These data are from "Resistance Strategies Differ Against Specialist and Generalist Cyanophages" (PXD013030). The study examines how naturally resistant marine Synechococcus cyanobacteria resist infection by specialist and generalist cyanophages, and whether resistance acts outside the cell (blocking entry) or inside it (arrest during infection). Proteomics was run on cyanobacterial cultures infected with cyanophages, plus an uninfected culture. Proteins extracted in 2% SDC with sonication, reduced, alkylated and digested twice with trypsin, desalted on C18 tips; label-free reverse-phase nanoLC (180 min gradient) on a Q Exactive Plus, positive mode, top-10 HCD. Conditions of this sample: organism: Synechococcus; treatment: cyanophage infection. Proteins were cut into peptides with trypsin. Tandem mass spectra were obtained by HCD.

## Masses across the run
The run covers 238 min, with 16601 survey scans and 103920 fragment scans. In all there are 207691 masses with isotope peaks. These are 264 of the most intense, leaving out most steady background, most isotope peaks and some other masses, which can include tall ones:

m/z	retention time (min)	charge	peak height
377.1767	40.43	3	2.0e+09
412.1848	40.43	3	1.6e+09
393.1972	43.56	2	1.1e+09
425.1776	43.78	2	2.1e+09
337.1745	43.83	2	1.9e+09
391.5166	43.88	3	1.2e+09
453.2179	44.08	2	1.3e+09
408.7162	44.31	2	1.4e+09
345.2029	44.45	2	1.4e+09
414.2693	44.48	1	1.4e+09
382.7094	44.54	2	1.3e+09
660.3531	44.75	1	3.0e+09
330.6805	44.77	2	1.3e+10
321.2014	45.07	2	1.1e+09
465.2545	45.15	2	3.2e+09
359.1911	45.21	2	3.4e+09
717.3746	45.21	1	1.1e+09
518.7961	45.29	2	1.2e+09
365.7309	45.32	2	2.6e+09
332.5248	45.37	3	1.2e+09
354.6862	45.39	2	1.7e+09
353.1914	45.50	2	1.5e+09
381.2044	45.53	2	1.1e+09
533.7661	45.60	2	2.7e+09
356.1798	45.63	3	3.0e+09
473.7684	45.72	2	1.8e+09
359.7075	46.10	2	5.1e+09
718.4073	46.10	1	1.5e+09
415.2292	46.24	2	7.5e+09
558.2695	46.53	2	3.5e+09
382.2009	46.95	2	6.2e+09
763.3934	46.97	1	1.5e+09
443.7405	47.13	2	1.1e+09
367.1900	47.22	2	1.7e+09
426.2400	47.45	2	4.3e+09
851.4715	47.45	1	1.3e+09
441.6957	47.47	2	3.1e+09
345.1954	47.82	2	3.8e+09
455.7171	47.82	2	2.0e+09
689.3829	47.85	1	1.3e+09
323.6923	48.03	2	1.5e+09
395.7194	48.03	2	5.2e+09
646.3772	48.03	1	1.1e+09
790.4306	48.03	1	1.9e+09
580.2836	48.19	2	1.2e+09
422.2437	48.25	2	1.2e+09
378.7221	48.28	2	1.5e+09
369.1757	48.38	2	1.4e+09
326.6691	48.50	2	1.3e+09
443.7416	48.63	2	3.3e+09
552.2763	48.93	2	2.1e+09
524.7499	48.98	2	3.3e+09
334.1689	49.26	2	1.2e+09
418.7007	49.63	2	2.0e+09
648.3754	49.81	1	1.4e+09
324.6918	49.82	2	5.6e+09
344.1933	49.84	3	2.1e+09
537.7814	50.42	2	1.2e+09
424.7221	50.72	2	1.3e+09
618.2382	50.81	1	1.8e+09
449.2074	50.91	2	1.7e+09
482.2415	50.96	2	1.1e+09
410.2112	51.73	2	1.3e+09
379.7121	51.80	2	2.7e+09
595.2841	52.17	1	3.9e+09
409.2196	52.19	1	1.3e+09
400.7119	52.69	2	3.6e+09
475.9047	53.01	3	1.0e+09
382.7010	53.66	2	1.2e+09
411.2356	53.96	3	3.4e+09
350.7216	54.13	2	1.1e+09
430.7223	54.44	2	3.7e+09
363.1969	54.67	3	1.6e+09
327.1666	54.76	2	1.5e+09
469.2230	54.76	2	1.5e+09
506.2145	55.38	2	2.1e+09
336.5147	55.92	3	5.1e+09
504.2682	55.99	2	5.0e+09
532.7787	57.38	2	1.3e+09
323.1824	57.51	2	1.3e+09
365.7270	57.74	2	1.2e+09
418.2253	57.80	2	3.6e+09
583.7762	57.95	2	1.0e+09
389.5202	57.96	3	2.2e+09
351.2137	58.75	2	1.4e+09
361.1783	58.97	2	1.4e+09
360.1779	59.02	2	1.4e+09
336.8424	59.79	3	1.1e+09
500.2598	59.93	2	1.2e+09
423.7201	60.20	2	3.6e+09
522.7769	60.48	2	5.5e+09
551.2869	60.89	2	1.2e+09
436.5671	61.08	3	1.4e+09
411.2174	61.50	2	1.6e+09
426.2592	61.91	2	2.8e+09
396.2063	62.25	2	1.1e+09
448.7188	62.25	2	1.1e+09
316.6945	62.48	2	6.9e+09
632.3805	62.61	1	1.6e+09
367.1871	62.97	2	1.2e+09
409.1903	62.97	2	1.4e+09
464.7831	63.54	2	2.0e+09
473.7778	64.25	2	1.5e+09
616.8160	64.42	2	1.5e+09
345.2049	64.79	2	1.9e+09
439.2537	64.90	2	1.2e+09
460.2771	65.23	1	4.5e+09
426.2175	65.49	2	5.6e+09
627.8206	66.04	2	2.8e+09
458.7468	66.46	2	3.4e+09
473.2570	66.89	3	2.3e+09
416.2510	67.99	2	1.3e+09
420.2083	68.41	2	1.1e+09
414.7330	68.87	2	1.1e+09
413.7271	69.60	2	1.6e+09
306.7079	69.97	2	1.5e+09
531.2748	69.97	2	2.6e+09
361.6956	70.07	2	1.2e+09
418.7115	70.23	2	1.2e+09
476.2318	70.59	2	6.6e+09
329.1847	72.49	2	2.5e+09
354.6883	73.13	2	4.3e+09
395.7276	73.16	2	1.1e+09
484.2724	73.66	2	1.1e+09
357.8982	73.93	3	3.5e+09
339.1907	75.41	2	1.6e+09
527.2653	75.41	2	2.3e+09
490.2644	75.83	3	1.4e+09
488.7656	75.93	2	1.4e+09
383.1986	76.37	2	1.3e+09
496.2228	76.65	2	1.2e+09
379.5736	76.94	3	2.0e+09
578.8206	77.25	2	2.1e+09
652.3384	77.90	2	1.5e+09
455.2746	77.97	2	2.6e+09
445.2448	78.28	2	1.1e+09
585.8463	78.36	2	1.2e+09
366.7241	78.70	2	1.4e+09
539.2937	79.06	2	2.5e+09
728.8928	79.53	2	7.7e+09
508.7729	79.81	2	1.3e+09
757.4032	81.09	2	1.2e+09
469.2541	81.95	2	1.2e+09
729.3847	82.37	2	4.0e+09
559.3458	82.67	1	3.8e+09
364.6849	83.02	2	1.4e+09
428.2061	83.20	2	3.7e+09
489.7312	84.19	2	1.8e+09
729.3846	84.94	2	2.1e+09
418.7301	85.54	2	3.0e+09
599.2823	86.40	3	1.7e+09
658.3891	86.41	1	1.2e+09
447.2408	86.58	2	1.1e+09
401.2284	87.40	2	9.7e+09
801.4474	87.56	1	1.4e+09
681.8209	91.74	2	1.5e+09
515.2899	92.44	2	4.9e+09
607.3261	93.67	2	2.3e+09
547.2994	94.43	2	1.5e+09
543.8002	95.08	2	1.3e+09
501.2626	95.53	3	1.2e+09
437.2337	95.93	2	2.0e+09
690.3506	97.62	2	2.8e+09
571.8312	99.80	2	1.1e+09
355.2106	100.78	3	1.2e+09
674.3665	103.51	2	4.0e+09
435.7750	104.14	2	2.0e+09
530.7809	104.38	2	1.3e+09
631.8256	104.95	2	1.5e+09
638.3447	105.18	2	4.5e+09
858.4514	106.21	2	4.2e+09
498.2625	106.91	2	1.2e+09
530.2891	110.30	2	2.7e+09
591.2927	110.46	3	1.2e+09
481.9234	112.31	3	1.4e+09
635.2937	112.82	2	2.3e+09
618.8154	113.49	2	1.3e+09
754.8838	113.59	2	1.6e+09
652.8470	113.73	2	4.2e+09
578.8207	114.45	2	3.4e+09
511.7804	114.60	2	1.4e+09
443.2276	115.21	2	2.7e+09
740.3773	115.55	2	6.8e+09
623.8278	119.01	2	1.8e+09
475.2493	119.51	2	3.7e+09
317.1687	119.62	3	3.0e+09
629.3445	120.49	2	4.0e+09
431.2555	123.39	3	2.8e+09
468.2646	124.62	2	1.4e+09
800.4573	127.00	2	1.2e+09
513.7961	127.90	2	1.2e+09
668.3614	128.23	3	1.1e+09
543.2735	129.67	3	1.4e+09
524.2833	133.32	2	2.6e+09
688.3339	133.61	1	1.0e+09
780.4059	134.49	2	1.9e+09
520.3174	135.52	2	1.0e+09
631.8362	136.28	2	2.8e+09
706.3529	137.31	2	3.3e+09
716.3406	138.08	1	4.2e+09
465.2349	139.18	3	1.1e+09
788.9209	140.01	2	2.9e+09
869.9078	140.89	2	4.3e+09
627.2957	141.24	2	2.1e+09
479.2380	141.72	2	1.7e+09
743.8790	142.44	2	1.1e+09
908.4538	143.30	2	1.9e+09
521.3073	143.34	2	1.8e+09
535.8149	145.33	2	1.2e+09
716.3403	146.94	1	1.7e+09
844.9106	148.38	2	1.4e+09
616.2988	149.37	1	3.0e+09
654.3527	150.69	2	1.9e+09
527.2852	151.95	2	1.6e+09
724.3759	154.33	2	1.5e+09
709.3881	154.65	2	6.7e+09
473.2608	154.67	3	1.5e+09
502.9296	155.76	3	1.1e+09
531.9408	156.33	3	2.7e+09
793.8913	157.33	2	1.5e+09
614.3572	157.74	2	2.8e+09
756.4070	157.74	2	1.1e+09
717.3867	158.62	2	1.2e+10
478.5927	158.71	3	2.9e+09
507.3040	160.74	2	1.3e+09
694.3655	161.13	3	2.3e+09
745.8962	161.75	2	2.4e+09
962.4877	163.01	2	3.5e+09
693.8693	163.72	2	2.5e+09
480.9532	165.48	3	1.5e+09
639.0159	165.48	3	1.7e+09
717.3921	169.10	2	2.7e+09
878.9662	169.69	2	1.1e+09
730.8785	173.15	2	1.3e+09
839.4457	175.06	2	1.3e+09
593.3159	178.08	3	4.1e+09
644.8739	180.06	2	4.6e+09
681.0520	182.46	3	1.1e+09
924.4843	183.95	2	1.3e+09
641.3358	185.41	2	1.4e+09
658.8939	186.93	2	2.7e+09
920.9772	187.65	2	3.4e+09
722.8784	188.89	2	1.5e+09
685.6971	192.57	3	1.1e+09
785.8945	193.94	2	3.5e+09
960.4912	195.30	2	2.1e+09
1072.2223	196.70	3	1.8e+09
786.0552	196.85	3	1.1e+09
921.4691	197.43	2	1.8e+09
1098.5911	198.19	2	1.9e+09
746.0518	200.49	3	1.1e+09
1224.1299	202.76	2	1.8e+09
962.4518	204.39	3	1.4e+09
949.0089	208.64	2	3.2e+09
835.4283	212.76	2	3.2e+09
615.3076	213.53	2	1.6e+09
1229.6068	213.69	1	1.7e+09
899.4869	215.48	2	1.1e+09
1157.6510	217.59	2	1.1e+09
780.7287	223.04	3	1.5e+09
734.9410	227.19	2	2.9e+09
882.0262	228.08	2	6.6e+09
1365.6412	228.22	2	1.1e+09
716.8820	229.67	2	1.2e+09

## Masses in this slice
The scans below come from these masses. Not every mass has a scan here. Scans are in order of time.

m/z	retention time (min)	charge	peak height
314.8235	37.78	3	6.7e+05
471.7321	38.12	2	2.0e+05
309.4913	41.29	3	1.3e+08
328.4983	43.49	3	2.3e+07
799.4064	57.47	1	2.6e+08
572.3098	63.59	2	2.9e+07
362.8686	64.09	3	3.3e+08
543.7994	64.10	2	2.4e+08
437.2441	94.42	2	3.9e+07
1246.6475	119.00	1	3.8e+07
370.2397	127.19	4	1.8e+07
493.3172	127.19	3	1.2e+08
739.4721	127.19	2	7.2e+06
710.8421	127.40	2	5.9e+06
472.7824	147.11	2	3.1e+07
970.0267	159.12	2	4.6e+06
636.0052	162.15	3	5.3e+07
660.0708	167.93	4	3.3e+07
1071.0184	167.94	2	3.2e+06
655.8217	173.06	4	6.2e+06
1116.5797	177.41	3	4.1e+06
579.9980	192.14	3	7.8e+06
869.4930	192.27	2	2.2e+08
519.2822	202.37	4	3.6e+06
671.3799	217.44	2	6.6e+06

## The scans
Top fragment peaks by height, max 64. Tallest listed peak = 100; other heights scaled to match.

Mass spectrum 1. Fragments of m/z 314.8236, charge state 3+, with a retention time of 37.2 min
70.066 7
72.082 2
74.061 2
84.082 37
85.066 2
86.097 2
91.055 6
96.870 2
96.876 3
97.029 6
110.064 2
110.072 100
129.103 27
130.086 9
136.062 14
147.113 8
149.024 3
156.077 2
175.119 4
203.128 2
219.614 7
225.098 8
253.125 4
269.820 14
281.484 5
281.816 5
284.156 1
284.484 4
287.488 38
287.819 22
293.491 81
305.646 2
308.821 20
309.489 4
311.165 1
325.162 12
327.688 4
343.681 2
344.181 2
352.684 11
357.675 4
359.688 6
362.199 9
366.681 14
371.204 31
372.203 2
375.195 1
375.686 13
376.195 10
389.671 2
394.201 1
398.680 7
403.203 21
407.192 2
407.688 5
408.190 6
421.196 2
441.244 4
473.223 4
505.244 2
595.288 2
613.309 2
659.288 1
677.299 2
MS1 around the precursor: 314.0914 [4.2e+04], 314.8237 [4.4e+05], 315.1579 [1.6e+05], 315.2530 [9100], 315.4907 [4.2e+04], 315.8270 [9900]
Best candidate: HSGRPGGM[Oxidation]K (0.99)
Fragment matches: 110.072 = H immonium; 293.491 = p-CH4SO+++; 84.082 = K-NH3 immonium; 371.204 = y(8)-CH4SO++; 129.103 = y(1)-H2O; 403.203 = y(8)++; 308.821 = p-H2O+++; 325.162 = b(7)++; 130.086 = y(1)-NH3; 225.098 = b(2); 147.113 = y(1); 70.066 = P immonium; 398.680 = b(8)++; 219.614 = b(4)++; 408.190 = y(4); 359.688 = y(7)++; 253.125 = y(5)++; 327.688 = y(7)-CH4SO++; 441.244 = y(5)-CH4SO; 389.671 = b(8)-H2O++; 74.061 = y(1)++; 505.244 = y(5); 421.196 = b(4)-NH3; 394.201 = y(8)-H2O++

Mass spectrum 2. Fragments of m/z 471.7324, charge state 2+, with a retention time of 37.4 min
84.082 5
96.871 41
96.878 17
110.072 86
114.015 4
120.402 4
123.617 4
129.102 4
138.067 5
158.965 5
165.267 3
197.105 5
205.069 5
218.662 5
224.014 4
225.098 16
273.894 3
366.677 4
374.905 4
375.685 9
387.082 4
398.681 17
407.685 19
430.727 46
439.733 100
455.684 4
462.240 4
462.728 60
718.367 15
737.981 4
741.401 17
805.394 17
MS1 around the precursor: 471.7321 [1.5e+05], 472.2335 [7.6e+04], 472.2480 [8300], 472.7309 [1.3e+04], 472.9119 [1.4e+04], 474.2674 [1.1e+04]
Best candidate: HSGRPGGM[Oxidation]K (0.90)
Fragment matches: 439.733 = p-CH4SO++; 110.072 = H immonium; 462.728 = p-H2O++; 805.394 = y(8); 741.401 = y(8)-CH4SO; 398.681 = b(8)++; 225.098 = b(2); 718.367 = y(7); 197.105 = a(2); 84.082 = K-NH3 immonium; 129.102 = y(1)-H2O

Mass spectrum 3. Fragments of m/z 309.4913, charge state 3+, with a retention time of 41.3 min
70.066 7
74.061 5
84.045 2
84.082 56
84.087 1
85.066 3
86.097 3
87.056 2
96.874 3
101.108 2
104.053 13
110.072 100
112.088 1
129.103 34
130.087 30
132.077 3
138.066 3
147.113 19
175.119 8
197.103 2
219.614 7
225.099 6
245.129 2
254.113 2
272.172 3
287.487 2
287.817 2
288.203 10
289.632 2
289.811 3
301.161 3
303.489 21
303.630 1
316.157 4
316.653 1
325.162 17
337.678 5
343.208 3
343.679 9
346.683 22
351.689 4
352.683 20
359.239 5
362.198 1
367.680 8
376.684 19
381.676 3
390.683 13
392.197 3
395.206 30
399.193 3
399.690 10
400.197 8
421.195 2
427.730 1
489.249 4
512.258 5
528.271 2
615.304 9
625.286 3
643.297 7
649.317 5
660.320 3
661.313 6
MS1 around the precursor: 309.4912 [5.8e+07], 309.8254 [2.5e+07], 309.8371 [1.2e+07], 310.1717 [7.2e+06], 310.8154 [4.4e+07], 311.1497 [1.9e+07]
Relative to scan 1, this peptide measures about 16.00 Da lighter. Shared peaks include that scan's b(2), b(4)++, b(7)++, y(1) and y(1)++. Moved by the same mass, divided by the ion's charge: scan 1's b(8)++ to 390.683, y(4) to 392.197, y(5) to 489.249, y(5)++ to 245.129, y(7)++ to 351.689.
Best candidate: HSGRPGGMK (0.90)
Fragment matches: 110.072 = H immonium; 84.082 = K-NH3 immonium; 129.103 = y(1)-H2O; 130.087 = y(1)-NH3; 395.206 = y(8)++; 303.489 = p-H2O+++; 147.113 = y(1); 325.162 = b(7)++; 104.053 = M immonium; 390.683 = b(8)++; 219.614 = b(4)++; 70.066 = P immonium; 225.099 = b(2); 649.317 = b(7); 74.061 = y(1)++; 316.157 = b(7)-H2O++; 351.689 = y(7)++; 489.249 = y(5); 381.676 = b(8)-H2O++; 301.161 = internal SGR; 392.197 = y(4); 421.195 = b(4)-NH3; 101.108 = K immonium; 197.103 = a(2); 245.129 = y(5)++; 316.653 = b(7)-NH3++; 112.088 = R-NH3 immonium

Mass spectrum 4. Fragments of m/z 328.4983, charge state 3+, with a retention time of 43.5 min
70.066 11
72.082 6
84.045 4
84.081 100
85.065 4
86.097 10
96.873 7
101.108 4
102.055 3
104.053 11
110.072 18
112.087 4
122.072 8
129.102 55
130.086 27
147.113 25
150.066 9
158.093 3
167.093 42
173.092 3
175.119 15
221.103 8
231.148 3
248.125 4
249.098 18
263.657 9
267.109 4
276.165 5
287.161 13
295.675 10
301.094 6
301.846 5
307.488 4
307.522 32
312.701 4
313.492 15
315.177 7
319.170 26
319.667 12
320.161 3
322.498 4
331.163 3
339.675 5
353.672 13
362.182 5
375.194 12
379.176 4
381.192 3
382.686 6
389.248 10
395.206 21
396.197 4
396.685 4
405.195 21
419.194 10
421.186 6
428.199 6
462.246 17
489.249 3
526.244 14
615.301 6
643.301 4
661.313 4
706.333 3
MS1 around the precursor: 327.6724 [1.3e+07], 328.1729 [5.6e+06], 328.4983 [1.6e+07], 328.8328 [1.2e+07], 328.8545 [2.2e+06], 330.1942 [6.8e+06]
Compared with scan 3, this peptide measures about 57.02 Da heavier. Recurring here: that scan's y(1), y(5) and y(8)++. Moved by the same mass, divided by the ion's charge: scan 3's b(4)++ to 248.125, b(7) to 706.333, b(7)++ to 353.672, b(8)++ to 419.194.
Best candidate: [Carbamidomethyl]-HSGRPGGMK (0.70); else H[Carbamidomethyl]SGRPGGMK (0.20)
Fragment matches for the first candidate: 84.081 = K-NH3 immonium; 129.102 = y(1)-H2O; 167.093 = a(1); 130.086 = y(1)-NH3; 147.113 = y(1); 395.206 = y(8)++; 110.072 = H immonium; 353.672 = b(7)++; 104.053 = M immonium; 70.066 = P immonium; 419.194 = b(8)++; 101.108 = K immonium; 322.498 = p-H2O+++; 248.125 = b(4)++; 112.087 = R-NH3 immonium; 489.249 = y(5); 706.333 = b(7)

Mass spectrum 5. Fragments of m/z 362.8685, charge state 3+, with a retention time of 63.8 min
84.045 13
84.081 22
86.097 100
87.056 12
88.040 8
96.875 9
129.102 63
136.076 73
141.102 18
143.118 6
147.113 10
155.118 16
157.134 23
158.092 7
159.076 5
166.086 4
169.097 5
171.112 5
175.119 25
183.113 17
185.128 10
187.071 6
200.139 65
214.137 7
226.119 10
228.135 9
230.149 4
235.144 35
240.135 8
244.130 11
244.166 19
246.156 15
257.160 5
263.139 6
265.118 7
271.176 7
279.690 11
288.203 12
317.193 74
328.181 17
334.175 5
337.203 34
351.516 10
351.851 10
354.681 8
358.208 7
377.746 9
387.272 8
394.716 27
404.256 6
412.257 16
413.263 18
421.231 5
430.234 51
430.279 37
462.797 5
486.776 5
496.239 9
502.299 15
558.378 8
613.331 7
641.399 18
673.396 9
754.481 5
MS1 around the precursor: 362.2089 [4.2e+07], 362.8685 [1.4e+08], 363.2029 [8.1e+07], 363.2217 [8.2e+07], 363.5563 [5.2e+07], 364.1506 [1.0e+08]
Best candidate: NIADDKIAAR (0.99)
Fragment matches: 86.097 = L/I immonium; 317.193 = y(3); 200.139 = a(2); 430.234 = y(8)++; 430.279 = y(4); 337.203 = y(6)++; 394.716 = y(7)++; 175.119 = y(1); 157.134 = internal IA-CO; 84.081 = K-NH3 immonium; 246.156 = y(2); 87.056 = a(1); 244.130 = internal DK; 279.690 = y(5)++; 185.128 = internal IA; 673.396 = y(6); 228.135 = b(2); 558.378 = y(5); 88.040 = D immonium; 158.092 = y(1)-NH3; 271.176 = a(3); 187.071 = internal AD; 486.776 = y(9)++; 159.076 = internal AD-CO

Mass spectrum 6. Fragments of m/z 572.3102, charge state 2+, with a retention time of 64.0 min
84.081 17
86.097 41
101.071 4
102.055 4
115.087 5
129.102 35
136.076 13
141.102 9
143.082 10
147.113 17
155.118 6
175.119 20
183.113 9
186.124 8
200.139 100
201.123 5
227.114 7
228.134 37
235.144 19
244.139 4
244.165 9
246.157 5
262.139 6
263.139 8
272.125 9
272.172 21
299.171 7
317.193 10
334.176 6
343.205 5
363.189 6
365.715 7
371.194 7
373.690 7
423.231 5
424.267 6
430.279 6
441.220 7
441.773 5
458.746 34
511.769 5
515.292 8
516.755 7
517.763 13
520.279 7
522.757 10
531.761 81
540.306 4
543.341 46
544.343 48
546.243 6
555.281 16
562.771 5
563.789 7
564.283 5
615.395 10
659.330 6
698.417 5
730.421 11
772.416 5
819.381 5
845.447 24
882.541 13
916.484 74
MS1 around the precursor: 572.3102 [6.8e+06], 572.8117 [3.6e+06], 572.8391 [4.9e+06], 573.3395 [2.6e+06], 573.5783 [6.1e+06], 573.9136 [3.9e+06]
Against scan 5, the neutral mass is about 57.02 Da heavier. Recurring here: scan 5's b(2), y(1), y(2), y(3) and y(4). Shifted by that mass, divided by the ion's charge: that scan's y(5) to 615.395, y(6) to 730.421, y(6)++ to 365.715, y(7)++ to 423.231, y(8)++ to 458.746.
Best candidate: NIADDK[Carbamidomethyl]IAAR (0.75)
Fragment matches: 200.139 = a(2); 916.484 = y(8); 86.097 = L/I immonium; 228.134 = b(2); 458.746 = y(8)++; 845.447 = y(7); 175.119 = y(1); 730.421 = y(6); 317.193 = y(3); 615.395 = y(5); 143.082 = internal AA; 515.292 = y(9)++; 441.220 = b(8)-NH3++; 299.171 = b(3); 365.715 = y(6)++; 430.279 = y(4); 246.157 = y(2); 115.087 = internal AA-CO; 423.231 = y(7)++

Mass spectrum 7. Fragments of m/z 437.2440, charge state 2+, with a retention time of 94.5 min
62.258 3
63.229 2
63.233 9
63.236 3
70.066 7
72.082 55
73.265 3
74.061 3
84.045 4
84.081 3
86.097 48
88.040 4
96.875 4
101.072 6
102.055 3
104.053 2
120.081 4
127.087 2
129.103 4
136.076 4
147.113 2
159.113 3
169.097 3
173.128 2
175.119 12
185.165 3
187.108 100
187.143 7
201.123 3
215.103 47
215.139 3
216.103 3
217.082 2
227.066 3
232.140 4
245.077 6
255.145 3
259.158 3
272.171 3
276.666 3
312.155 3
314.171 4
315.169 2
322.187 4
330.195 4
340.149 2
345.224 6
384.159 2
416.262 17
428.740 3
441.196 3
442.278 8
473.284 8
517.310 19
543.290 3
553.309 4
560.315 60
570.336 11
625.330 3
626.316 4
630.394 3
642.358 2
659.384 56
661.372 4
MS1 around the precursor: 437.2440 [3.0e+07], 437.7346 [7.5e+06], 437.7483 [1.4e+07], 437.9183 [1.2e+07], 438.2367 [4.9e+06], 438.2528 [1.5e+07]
Best candidate: DVVSQLGR (0.99)
Fragment matches: 187.108 = a(2); 560.315 = y(5); 659.384 = y(6); 72.082 = V immonium; 86.097 = L/I immonium; 215.103 = b(2); 175.119 = y(1); 473.284 = y(4); 345.224 = y(3); 101.072 = Q immonium; 84.045 = Q-NH3 immonium; 314.171 = b(3); 232.140 = y(2); 330.195 = y(6)++; 88.040 = a(1); 543.290 = y(5)-NH3; 315.169 = internal VSQ

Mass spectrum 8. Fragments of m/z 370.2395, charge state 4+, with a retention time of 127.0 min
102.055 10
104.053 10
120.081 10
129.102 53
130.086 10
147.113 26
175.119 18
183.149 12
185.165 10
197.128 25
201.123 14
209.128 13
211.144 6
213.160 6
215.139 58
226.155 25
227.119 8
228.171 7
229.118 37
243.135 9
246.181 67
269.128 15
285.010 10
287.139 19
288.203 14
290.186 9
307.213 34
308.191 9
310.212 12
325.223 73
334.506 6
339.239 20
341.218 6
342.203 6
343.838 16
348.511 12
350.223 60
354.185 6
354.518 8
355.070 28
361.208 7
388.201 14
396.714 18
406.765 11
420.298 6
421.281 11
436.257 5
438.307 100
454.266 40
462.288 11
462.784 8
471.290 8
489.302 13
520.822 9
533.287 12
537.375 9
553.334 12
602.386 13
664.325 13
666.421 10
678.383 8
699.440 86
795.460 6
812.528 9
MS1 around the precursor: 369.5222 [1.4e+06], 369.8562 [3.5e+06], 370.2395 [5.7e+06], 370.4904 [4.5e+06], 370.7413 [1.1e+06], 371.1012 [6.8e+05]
Best candidate: KPVLVEIPLKDVK (0.99)
Fragment matches: 438.307 = b(4); 699.440 = y(6); 325.223 = b(3); 246.181 = y(2); 350.223 = y(6)++; 215.139 = internal EI-CO; 129.102 = y(1)-H2O; 454.266 = internal PLKD; 229.118 = internal VE; 307.213 = b(3)-H2O; 147.113 = y(1); 226.155 = b(2); 197.128 = internal PV; 339.239 = internal PLK; 201.123 = internal VE-CO; 209.128 = b(2)-NH3; 489.302 = y(4); 602.386 = y(5); 310.212 = internal PVL; 553.334 = internal PLKDV; 406.765 = y(7)++; 421.281 = b(4)-NH3; 102.055 = E immonium; 185.165 = internal VL-CO; 130.086 = y(1)-NH3; 666.421 = b(6); 812.528 = y(7); 243.135 = internal EI; 520.822 = y(9)++; 537.375 = b(5); 471.290 = y(8)++; 361.208 = y(3); 228.171 = y(2)-H2O; 211.144 = b(4)-NH3++; 420.298 = b(4)-H2O; 213.160 = internal VL; 341.218 = y(6)-H2O++; 342.203 = internal LVE

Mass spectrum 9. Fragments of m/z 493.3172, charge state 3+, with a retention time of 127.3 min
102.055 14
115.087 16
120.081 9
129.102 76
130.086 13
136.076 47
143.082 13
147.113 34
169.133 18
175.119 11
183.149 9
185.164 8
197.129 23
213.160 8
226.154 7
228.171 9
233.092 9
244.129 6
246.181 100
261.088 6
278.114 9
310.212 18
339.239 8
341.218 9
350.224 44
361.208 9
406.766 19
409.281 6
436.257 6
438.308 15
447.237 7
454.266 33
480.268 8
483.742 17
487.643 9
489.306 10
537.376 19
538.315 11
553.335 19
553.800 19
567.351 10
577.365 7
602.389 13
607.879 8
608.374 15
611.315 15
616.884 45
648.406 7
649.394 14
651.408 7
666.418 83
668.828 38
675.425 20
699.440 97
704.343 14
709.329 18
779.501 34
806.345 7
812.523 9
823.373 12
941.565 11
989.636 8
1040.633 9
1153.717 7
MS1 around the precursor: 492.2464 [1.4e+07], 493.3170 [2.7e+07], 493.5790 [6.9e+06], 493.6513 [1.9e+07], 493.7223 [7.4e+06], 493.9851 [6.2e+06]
Same neutral mass as scan 8, at another charge and at about the same time. Recurring here: scan 8's y(2), y(3), y(4), y(5), y(6), y(6)++, y(7) and y(7)++.
Best candidate: KPVLVEIPLKDVK (0.99)
Fragment matches: 246.181 = y(2); 699.440 = y(6); 666.418 = b(6); 129.102 = y(1)-H2O; 616.884 = b(11)++; 350.224 = y(6)++; 779.501 = b(7); 147.113 = y(1); 454.266 = internal PLKD; 197.129 = internal PV; 675.425 = y(12)++; 553.335 = internal PLKDV; 406.766 = y(7)++; 537.376 = b(5); 310.212 = internal PVL; 169.133 = internal PV-CO; 438.308 = b(4); 608.374 = b(11)-NH3++; 649.394 = b(6)-NH3; 102.055 = E immonium; 130.086 = y(1)-NH3; 602.389 = y(5); 941.565 = y(8); 489.306 = y(4); 228.171 = y(2)-H2O; 1040.633 = y(9); 361.208 = y(3); 487.643 = p-NH3+++; 812.523 = y(7); 341.218 = y(6)-H2O++; 185.164 = internal VL-CO; 607.879 = b(11)-H2O++; 339.239 = internal PLK; 213.160 = internal VL; 989.636 = b(9); 226.154 = b(2); 577.365 = y(10)++; 648.406 = b(6)-H2O; 1153.717 = y(10); 651.408 = internal PVLVEI; 244.129 = internal KD; 409.281 = internal PVLV

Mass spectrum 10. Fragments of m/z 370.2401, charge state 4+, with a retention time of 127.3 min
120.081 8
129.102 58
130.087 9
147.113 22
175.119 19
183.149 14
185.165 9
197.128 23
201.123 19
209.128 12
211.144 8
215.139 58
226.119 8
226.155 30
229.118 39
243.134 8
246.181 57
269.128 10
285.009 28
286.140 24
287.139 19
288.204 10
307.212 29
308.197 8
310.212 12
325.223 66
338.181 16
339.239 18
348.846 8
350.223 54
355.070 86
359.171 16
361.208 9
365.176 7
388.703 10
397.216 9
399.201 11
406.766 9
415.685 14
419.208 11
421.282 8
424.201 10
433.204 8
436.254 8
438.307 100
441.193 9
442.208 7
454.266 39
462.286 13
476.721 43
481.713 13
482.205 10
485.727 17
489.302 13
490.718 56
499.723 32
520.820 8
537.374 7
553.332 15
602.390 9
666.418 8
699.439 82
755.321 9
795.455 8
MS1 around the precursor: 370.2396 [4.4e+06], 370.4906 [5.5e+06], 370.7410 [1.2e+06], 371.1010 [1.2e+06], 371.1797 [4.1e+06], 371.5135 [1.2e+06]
Same neutral mass as scan 9, at another charge and at about the same time. The peaks in common include that scan's y(1), y(2), y(3), y(4), y(5), y(6), y(6)++ and y(7)++.
Best candidate: KPVLVEIPLKDVK (0.99)
Fragment matches: 438.307 = b(4); 699.439 = y(6); 325.223 = b(3); 129.102 = y(1)-H2O; 246.181 = y(2); 350.223 = y(6)++; 454.266 = internal PLKD; 226.155 = b(2); 307.212 = b(3)-H2O; 147.113 = y(1); 339.239 = internal PLK; 553.332 = internal PLKDV; 462.286 = y(8)-H2O++; 489.302 = y(4); 209.128 = b(2)-NH3; 310.212 = internal PVL; 130.087 = y(1)-NH3; 602.390 = y(5); 361.208 = y(3); 406.766 = y(7)++; 308.197 = b(3)-NH3; 211.144 = b(4)-NH3++; 520.820 = y(9)++; 421.282 = b(4)-NH3; 666.418 = b(6); 537.374 = b(5)

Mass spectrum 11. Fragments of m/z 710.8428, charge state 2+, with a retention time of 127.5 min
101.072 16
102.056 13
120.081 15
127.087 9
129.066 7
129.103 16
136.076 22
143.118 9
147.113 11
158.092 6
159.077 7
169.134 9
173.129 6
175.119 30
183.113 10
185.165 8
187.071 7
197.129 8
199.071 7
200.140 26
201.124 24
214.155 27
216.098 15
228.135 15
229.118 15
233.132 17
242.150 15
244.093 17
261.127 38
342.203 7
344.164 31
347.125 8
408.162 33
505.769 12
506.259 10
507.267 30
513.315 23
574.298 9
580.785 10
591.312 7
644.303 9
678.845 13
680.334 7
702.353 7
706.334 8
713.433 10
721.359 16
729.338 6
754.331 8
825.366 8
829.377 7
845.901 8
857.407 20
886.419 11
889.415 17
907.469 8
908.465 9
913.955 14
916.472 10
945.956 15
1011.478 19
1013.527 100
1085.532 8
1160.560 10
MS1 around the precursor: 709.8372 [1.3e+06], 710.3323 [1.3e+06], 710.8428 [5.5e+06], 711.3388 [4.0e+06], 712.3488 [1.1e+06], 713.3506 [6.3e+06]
Best candidate: M[Oxidation]LM[Oxidation]PPLDSESLR (0.99)
Fragment matches: 1013.527 = y(9); 261.127 = b(2); 408.162 = b(3); 344.164 = b(3)-CH4SO; 507.267 = y(9)++; 175.119 = y(1); 233.132 = a(2); 678.845 = p-CH4SO++; 102.056 = E immonium; 1160.560 = y(10); 916.472 = y(8); 580.785 = y(10)++; 706.334 = y(6); 197.129 = b(2)-CH4SO; 591.312 = y(5); 158.092 = y(1)-NH3

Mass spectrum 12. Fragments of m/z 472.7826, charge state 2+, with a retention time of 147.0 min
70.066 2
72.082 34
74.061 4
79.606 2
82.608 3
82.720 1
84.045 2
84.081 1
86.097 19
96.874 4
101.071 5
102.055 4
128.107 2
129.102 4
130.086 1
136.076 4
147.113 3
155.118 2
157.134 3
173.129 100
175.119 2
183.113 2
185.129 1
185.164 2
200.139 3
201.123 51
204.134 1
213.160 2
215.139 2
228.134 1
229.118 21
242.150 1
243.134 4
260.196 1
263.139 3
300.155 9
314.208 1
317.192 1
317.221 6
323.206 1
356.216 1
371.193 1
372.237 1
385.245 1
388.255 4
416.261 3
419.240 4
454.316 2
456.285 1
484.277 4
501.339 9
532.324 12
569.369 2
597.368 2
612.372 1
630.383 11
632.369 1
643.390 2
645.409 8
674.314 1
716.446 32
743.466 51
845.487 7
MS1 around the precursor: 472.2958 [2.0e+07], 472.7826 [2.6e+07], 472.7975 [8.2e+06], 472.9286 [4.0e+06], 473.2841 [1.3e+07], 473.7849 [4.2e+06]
Best candidate: VEAIIRPF (0.99)
Fragment matches: 201.123 = a(2); 72.082 = V immonium; 716.446 = y(6); 229.118 = b(2); 86.097 = L/I immonium; 532.324 = y(4); 300.155 = b(3); 645.409 = y(5); 845.487 = y(7); 419.240 = y(3); 102.055 = E immonium; 263.139 = y(2); 157.134 = internal AI-CO; 454.316 = internal AIIR; 84.045 = E-H2O immonium; 70.066 = P immonium; 323.206 = y(5)++; 185.129 = internal AI

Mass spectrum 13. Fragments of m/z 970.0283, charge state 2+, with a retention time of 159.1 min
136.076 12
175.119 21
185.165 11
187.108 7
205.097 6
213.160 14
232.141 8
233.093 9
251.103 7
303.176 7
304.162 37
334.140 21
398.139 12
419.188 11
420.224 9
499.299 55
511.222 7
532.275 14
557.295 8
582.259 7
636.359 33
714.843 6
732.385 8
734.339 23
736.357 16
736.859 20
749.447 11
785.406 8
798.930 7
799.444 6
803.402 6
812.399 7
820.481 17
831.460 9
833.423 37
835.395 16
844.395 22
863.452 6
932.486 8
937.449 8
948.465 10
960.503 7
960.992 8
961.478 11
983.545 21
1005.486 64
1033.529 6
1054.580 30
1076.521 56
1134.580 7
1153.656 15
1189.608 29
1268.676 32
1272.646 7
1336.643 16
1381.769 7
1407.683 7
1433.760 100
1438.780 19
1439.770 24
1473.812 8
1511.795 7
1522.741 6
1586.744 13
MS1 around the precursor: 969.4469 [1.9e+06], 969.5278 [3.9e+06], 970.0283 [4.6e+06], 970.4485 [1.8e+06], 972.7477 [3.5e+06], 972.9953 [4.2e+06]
Best candidate: no peptide assigned
A peptide near this m/z would explain some peaks: VLESAGIDVAYAIHPVAGR [z=2] - 175.119 = y(1); 213.160 = b(2); 232.141 = y(2); 303.176 = y(3); 499.299 = y(5); 557.295 = b(6); 636.359 = y(6); 749.447 = y(7); 785.406 = b(8); 820.481 = y(8); 983.545 = y(9); 1054.580 = y(10); 1189.608 = b(12); 1268.676 = y(12); 1438.780 = y(14)

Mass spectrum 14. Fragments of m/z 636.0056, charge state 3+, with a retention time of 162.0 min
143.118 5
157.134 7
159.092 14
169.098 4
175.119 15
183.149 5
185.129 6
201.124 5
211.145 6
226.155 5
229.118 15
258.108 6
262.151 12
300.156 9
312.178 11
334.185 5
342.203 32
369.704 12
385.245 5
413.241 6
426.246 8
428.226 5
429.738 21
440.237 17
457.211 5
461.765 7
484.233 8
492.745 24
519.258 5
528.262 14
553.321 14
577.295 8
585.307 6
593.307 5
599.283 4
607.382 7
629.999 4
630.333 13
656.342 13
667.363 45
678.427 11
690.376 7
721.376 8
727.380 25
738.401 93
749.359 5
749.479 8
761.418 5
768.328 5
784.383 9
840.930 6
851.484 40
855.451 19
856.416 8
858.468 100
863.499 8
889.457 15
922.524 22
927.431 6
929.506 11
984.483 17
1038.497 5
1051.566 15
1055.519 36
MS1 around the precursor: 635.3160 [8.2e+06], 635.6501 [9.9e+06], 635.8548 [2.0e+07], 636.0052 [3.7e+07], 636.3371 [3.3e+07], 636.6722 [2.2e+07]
Best candidate: KPLMDAAQEAIANLQHR (0.99)
Fragment matches: 738.401 = y(6); 667.363 = y(5); 851.484 = y(7); 1055.519 = b(10); 727.380 = b(7); 492.745 = b(9)++; 922.524 = y(8); 984.483 = b(9); 440.237 = y(3); 1051.566 = y(9); 889.457 = y(16)++; 175.119 = y(1); 553.321 = y(4); 528.262 = b(10)++; 656.342 = b(6); 630.333 = p-NH3+++; 369.704 = y(6)++; 312.178 = y(2); 784.383 = y(14)++; 484.233 = b(9)-NH3++; 426.246 = y(7)++; 721.376 = y(6)-NH3; 157.134 = internal AI-CO; 461.765 = y(8)++; 840.930 = y(15)++; 258.108 = internal QE; 185.129 = internal AI; 585.307 = b(5); 211.145 = internal PL; 226.155 = b(2); 334.185 = y(5)++; 428.226 = b(8)++; 593.307 = y(16)+++; 183.149 = internal PL-CO; 457.211 = internal PLMD; 519.258 = b(10)-H2O++; 1038.497 = b(10)-NH3; 599.283 = internal PLMDAA; 629.999 = p-H2O+++
Apparently also in the isolation window: LDLAPALSIDSR [z=2] - 229.118 = b(2); 262.151 = y(2); 342.203 = b(3); 413.241 = b(4); 577.295 = y(5); 690.376 = y(6); 761.418 = y(7); 858.468 = y(8); 929.506 = y(9)

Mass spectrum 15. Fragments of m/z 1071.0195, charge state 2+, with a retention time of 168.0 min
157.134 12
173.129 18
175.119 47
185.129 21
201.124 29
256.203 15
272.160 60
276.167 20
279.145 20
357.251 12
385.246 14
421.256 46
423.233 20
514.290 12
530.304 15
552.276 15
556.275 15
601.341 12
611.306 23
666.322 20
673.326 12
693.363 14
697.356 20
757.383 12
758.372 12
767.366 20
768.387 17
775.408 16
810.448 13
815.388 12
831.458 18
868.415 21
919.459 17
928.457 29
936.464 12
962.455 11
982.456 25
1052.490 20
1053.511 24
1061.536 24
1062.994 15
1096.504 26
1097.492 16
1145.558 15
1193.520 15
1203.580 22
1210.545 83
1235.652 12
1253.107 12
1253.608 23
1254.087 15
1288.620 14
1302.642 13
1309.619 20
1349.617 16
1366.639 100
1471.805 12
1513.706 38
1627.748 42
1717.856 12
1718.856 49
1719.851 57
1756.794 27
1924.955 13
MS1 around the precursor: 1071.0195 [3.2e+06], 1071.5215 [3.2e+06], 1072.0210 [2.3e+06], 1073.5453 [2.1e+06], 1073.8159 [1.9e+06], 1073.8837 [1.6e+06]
Best candidate: SIALENFGVNNNTTNEFTR (0.99)
Fragment matches: 1366.639 = y(12); 1210.545 = y(10); 272.160 = b(3); 175.119 = y(1); 1627.748 = y(14); 1513.706 = y(13); 201.124 = b(2); 1756.794 = y(15); 1096.504 = y(9); 982.456 = y(8); 611.306 = b(6)-NH3; 185.129 = internal IA; 868.415 = y(7); 1309.619 = y(11); 666.322 = y(5); 423.233 = y(3); 276.167 = y(2); 767.366 = y(6); 173.129 = a(2); 1349.617 = y(12)-NH3; 775.408 = b(7); 1193.520 = y(10)-NH3; 552.276 = y(4); 385.246 = b(4); 357.251 = a(4); 757.383 = b(7)-H2O; 758.372 = b(7)-NH3; 815.388 = b(8)-NH3; 514.290 = b(5); 157.134 = internal IA-CO; 962.455 = y(17)-NH3++

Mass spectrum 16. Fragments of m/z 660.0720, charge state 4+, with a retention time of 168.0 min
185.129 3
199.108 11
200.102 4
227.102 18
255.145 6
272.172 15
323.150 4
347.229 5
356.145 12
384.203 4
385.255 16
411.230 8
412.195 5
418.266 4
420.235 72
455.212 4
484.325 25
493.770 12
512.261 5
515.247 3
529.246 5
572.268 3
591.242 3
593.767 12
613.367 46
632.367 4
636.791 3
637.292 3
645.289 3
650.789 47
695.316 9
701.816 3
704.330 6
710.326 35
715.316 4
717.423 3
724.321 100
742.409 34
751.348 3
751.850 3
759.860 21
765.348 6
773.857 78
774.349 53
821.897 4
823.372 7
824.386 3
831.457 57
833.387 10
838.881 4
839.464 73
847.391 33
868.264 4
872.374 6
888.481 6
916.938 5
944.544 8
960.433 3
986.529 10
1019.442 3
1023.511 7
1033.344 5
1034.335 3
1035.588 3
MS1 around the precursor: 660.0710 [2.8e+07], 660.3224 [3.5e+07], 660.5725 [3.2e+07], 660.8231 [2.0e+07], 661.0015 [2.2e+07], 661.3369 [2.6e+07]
Best candidate: M[Oxidation]KDEAIVC[Carbamidomethyl]NIGHFDNEIDVASLK selected as M+3 (0.35)
Fragment matches: 872.374 = b(15)-NH3++; 704.330 = b(6); 347.229 = y(3); 632.367 = y(6); 418.266 = y(4); 591.242 = b(5)

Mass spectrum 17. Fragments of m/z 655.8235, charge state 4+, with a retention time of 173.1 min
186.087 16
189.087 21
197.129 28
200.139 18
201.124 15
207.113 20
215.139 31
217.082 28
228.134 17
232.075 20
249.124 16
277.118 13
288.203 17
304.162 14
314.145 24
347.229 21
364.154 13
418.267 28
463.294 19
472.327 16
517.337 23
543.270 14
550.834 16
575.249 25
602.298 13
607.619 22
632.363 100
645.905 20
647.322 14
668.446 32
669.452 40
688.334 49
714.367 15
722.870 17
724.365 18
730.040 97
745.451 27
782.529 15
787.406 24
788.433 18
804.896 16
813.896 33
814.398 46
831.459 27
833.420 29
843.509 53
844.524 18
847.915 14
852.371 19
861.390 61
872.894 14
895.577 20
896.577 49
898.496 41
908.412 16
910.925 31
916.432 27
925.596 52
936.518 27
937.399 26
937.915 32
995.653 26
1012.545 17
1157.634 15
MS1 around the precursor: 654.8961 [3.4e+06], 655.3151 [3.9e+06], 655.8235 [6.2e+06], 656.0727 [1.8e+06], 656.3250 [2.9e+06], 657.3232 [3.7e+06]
Best candidate: MKDEAIVC[Carbamidomethyl]NIGHFDNEIDVASLK selected as M+2 (0.90)
Fragment matches: 632.363 = y(6); 688.334 = b(6); 418.267 = y(4); 745.451 = y(7); 916.432 = y(16)++; 575.249 = b(5); 787.406 = b(7); 517.337 = y(5); 347.229 = y(3); 201.124 = y(4)-NH3++; 543.270 = y(10)-H2O++; 872.894 = b(15)++

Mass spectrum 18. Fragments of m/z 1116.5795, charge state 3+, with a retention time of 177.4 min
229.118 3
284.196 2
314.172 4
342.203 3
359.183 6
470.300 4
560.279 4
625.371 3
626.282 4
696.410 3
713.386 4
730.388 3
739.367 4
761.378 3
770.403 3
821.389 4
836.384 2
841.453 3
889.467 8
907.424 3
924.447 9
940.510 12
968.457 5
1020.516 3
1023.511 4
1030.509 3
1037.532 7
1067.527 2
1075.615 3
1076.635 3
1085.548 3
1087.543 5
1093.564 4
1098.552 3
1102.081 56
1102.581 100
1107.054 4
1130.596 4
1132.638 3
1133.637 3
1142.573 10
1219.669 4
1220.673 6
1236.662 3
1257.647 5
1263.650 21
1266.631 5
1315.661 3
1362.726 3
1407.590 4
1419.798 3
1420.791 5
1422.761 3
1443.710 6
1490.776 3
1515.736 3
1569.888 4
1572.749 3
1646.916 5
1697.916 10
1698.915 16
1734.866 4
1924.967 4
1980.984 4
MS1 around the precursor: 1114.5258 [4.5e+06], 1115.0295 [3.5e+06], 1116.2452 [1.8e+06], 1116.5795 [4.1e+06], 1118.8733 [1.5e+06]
Best candidate: unassigned

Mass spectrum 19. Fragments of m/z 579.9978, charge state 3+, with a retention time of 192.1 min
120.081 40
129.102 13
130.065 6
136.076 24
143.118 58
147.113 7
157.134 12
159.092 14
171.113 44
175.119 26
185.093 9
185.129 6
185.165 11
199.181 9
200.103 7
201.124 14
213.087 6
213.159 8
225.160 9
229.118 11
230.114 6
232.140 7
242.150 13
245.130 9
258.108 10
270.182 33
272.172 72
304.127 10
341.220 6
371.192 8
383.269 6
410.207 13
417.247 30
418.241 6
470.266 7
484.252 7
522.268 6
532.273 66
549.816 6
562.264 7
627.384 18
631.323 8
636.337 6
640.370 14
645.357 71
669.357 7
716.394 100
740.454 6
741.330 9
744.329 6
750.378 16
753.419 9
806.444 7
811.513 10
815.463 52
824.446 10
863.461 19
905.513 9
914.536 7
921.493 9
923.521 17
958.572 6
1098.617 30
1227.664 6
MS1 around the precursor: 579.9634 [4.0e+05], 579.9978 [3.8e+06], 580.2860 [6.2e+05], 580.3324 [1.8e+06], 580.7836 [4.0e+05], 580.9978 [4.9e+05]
Best candidate: GIVLQEPSVVALDLER (0.99)
Fragment matches: 716.394 = y(6); 645.357 = y(5); 532.273 = y(4); 143.118 = a(2); 815.463 = y(7); 171.113 = b(2); 270.182 = b(3); 417.247 = y(3); 1098.617 = y(10); 175.119 = y(1); 923.521 = b(9); 201.124 = internal LD-CO; 640.370 = b(6); 242.150 = internal LQ; 157.134 = internal AL-CO; 229.118 = internal LD; 185.165 = internal IV-CO; 824.446 = b(8); 258.108 = internal QE; 905.513 = b(9)-H2O; 185.093 = internal PS; 371.192 = internal LQE; 213.159 = internal IV; 806.444 = b(8)-H2O; 914.536 = y(8); 669.357 = y(12)-H2O++; 1227.664 = y(11); 341.220 = internal VLQ; 383.269 = b(4); 230.114 = internal QE-CO; 549.816 = y(10)++; 185.129 = internal AL

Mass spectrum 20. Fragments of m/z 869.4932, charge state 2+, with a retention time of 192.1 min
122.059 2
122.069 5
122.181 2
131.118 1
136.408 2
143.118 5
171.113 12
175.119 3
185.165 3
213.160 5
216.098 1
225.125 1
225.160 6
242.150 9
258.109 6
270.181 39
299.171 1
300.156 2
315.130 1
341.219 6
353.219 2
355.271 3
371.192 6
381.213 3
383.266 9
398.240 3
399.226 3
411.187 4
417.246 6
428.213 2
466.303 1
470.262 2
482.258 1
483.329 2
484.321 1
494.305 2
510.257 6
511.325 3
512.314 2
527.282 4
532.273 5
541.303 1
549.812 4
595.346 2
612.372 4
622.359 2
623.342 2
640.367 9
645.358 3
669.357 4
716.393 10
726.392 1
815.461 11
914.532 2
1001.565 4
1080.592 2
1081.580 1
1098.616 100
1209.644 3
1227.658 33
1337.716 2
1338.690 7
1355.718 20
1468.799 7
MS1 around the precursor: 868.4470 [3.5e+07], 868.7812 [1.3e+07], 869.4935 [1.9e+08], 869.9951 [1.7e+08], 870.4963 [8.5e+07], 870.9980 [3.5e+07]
Same neutral mass as scan 19, in a different charge state and at about the same time. Recurring here: that scan's y(4), y(5), y(6), y(7), y(8), y(10), y(10)++ and y(11).
Best candidate: GIVLQEPSVVALDLER (0.99)
Fragment matches: 1098.616 = y(10); 270.181 = b(3); 1227.658 = y(11); 1355.718 = y(12); 171.113 = b(2); 815.461 = y(7); 716.393 = y(6); 242.150 = internal LQ; 383.266 = b(4); 640.367 = b(6); 1338.690 = y(12)-NH3; 1468.799 = y(13); 371.192 = internal LQE; 258.109 = internal QE; 417.246 = y(3); 341.219 = internal VLQ; 532.273 = y(4); 143.118 = a(2); 213.160 = internal IV; 549.812 = y(10)++; 612.372 = a(6); 1001.565 = y(9); 669.357 = y(12)-H2O++; 645.358 = y(5); 185.165 = internal IV-CO; 511.325 = b(5); 175.119 = y(1); 1209.644 = y(11)-H2O; 355.271 = a(4); 399.226 = internal VALD; 300.156 = internal ALD; 914.532 = y(8); 470.262 = internal VLQE; 622.359 = b(6)-H2O; 483.329 = a(5); 623.342 = b(6)-NH3; 1337.716 = y(12)-H2O; 1081.580 = y(10)-NH3; 726.392 = y(13)-NH3++; 541.303 = y(10)-NH3++

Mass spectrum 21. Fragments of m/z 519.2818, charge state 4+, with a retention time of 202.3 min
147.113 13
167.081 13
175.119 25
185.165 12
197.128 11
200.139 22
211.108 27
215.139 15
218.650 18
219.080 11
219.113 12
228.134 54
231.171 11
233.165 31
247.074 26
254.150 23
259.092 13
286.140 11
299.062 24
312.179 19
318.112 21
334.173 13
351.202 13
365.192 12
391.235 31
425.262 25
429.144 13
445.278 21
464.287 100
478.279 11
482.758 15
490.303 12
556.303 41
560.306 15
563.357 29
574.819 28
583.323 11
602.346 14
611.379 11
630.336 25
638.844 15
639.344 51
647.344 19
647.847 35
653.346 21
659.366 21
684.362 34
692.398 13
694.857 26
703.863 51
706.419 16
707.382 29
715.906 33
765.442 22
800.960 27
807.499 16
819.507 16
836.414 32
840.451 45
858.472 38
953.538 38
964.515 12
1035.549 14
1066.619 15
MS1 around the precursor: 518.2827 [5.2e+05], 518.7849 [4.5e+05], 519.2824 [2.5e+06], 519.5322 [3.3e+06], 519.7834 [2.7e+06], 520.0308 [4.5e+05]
Best candidate: VQMDAVINHLLGVQMLHR (0.99)
Fragment matches: 228.134 = b(2); 840.451 = y(7); 556.303 = y(4); 858.472 = y(15)++; 953.538 = y(8); 684.362 = y(5); 715.906 = y(12)++; 800.960 = y(14)++; 211.108 = b(2)-NH3; 425.262 = y(3); 175.119 = y(1); 765.442 = y(13)++; 200.139 = a(2); 318.112 = internal MDA; 659.366 = y(11)++; 312.179 = y(2); 1066.619 = y(9); 602.346 = y(10)++; 334.173 = y(5)-NH3++; 365.192 = internal INH; 478.279 = internal INHL; 286.140 = internal DAV

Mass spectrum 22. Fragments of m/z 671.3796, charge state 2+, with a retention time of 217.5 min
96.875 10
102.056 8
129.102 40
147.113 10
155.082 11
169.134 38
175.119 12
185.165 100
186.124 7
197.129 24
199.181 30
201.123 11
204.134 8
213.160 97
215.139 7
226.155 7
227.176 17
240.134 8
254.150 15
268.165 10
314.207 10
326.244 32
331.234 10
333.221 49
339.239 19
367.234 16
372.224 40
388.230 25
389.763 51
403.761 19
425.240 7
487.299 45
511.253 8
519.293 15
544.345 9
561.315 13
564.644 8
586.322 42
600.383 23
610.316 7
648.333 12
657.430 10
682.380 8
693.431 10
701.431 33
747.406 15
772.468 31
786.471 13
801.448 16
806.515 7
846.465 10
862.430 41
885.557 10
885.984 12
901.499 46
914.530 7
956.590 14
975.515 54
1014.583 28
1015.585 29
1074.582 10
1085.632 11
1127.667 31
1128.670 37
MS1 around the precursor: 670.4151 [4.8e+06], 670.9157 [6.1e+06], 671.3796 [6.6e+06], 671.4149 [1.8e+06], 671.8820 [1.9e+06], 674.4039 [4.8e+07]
Best candidate: IGPVLDVEFPAGK (0.90)
Fragment matches: 975.515 = y(9); 586.322 = y(11)++; 862.430 = y(8); 129.102 = y(1)-H2O; 372.224 = y(4); 339.239 = a(4); 367.234 = b(4); 747.406 = y(7); 519.293 = y(5); 648.333 = y(6); 147.113 = y(1); 1074.582 = y(10); 268.165 = b(3); 204.134 = y(2); 102.056 = E immonium; 186.124 = y(2)-H2O

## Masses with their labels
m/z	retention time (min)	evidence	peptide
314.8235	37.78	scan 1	HSGRPGGM[Oxidation]K
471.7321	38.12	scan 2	HSGRPGGM[Oxidation]K
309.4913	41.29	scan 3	HSGRPGGMK
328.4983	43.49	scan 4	[Carbamidomethyl]-HSGRPGGMK (site uncertain)
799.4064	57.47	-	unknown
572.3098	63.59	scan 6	NIADDK[Carbamidomethyl]IAAR (uncertain)
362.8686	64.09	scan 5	NIADDKIAAR
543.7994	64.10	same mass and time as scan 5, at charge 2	NIADDKIAAR
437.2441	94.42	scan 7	DVVSQLGR
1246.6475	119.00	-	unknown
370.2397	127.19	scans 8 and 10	KPVLVEIPLKDVK
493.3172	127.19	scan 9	KPVLVEIPLKDVK
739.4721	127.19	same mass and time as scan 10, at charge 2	KPVLVEIPLKDVK
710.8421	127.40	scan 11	M[Oxidation]LM[Oxidation]PPLDSESLR
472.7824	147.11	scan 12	VEAIIRPF
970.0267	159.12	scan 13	unknown
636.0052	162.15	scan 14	KPLMDAAQEAIANLQHR
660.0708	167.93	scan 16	M[Oxidation]KDEAIVC[Carbamidomethyl]NIGHFDNEIDVASLK selected as M+3 (only a guess)
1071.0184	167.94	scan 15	SIALENFGVNNNTTNEFTR
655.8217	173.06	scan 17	MKDEAIVC[Carbamidomethyl]NIGHFDNEIDVASLK selected as M+2
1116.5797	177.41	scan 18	unknown
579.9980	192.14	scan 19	GIVLQEPSVVALDLER
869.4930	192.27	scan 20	GIVLQEPSVVALDLER
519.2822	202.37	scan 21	VQMDAVINHLLGVQMLHR
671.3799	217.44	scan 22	IGPVLDVEFPAGK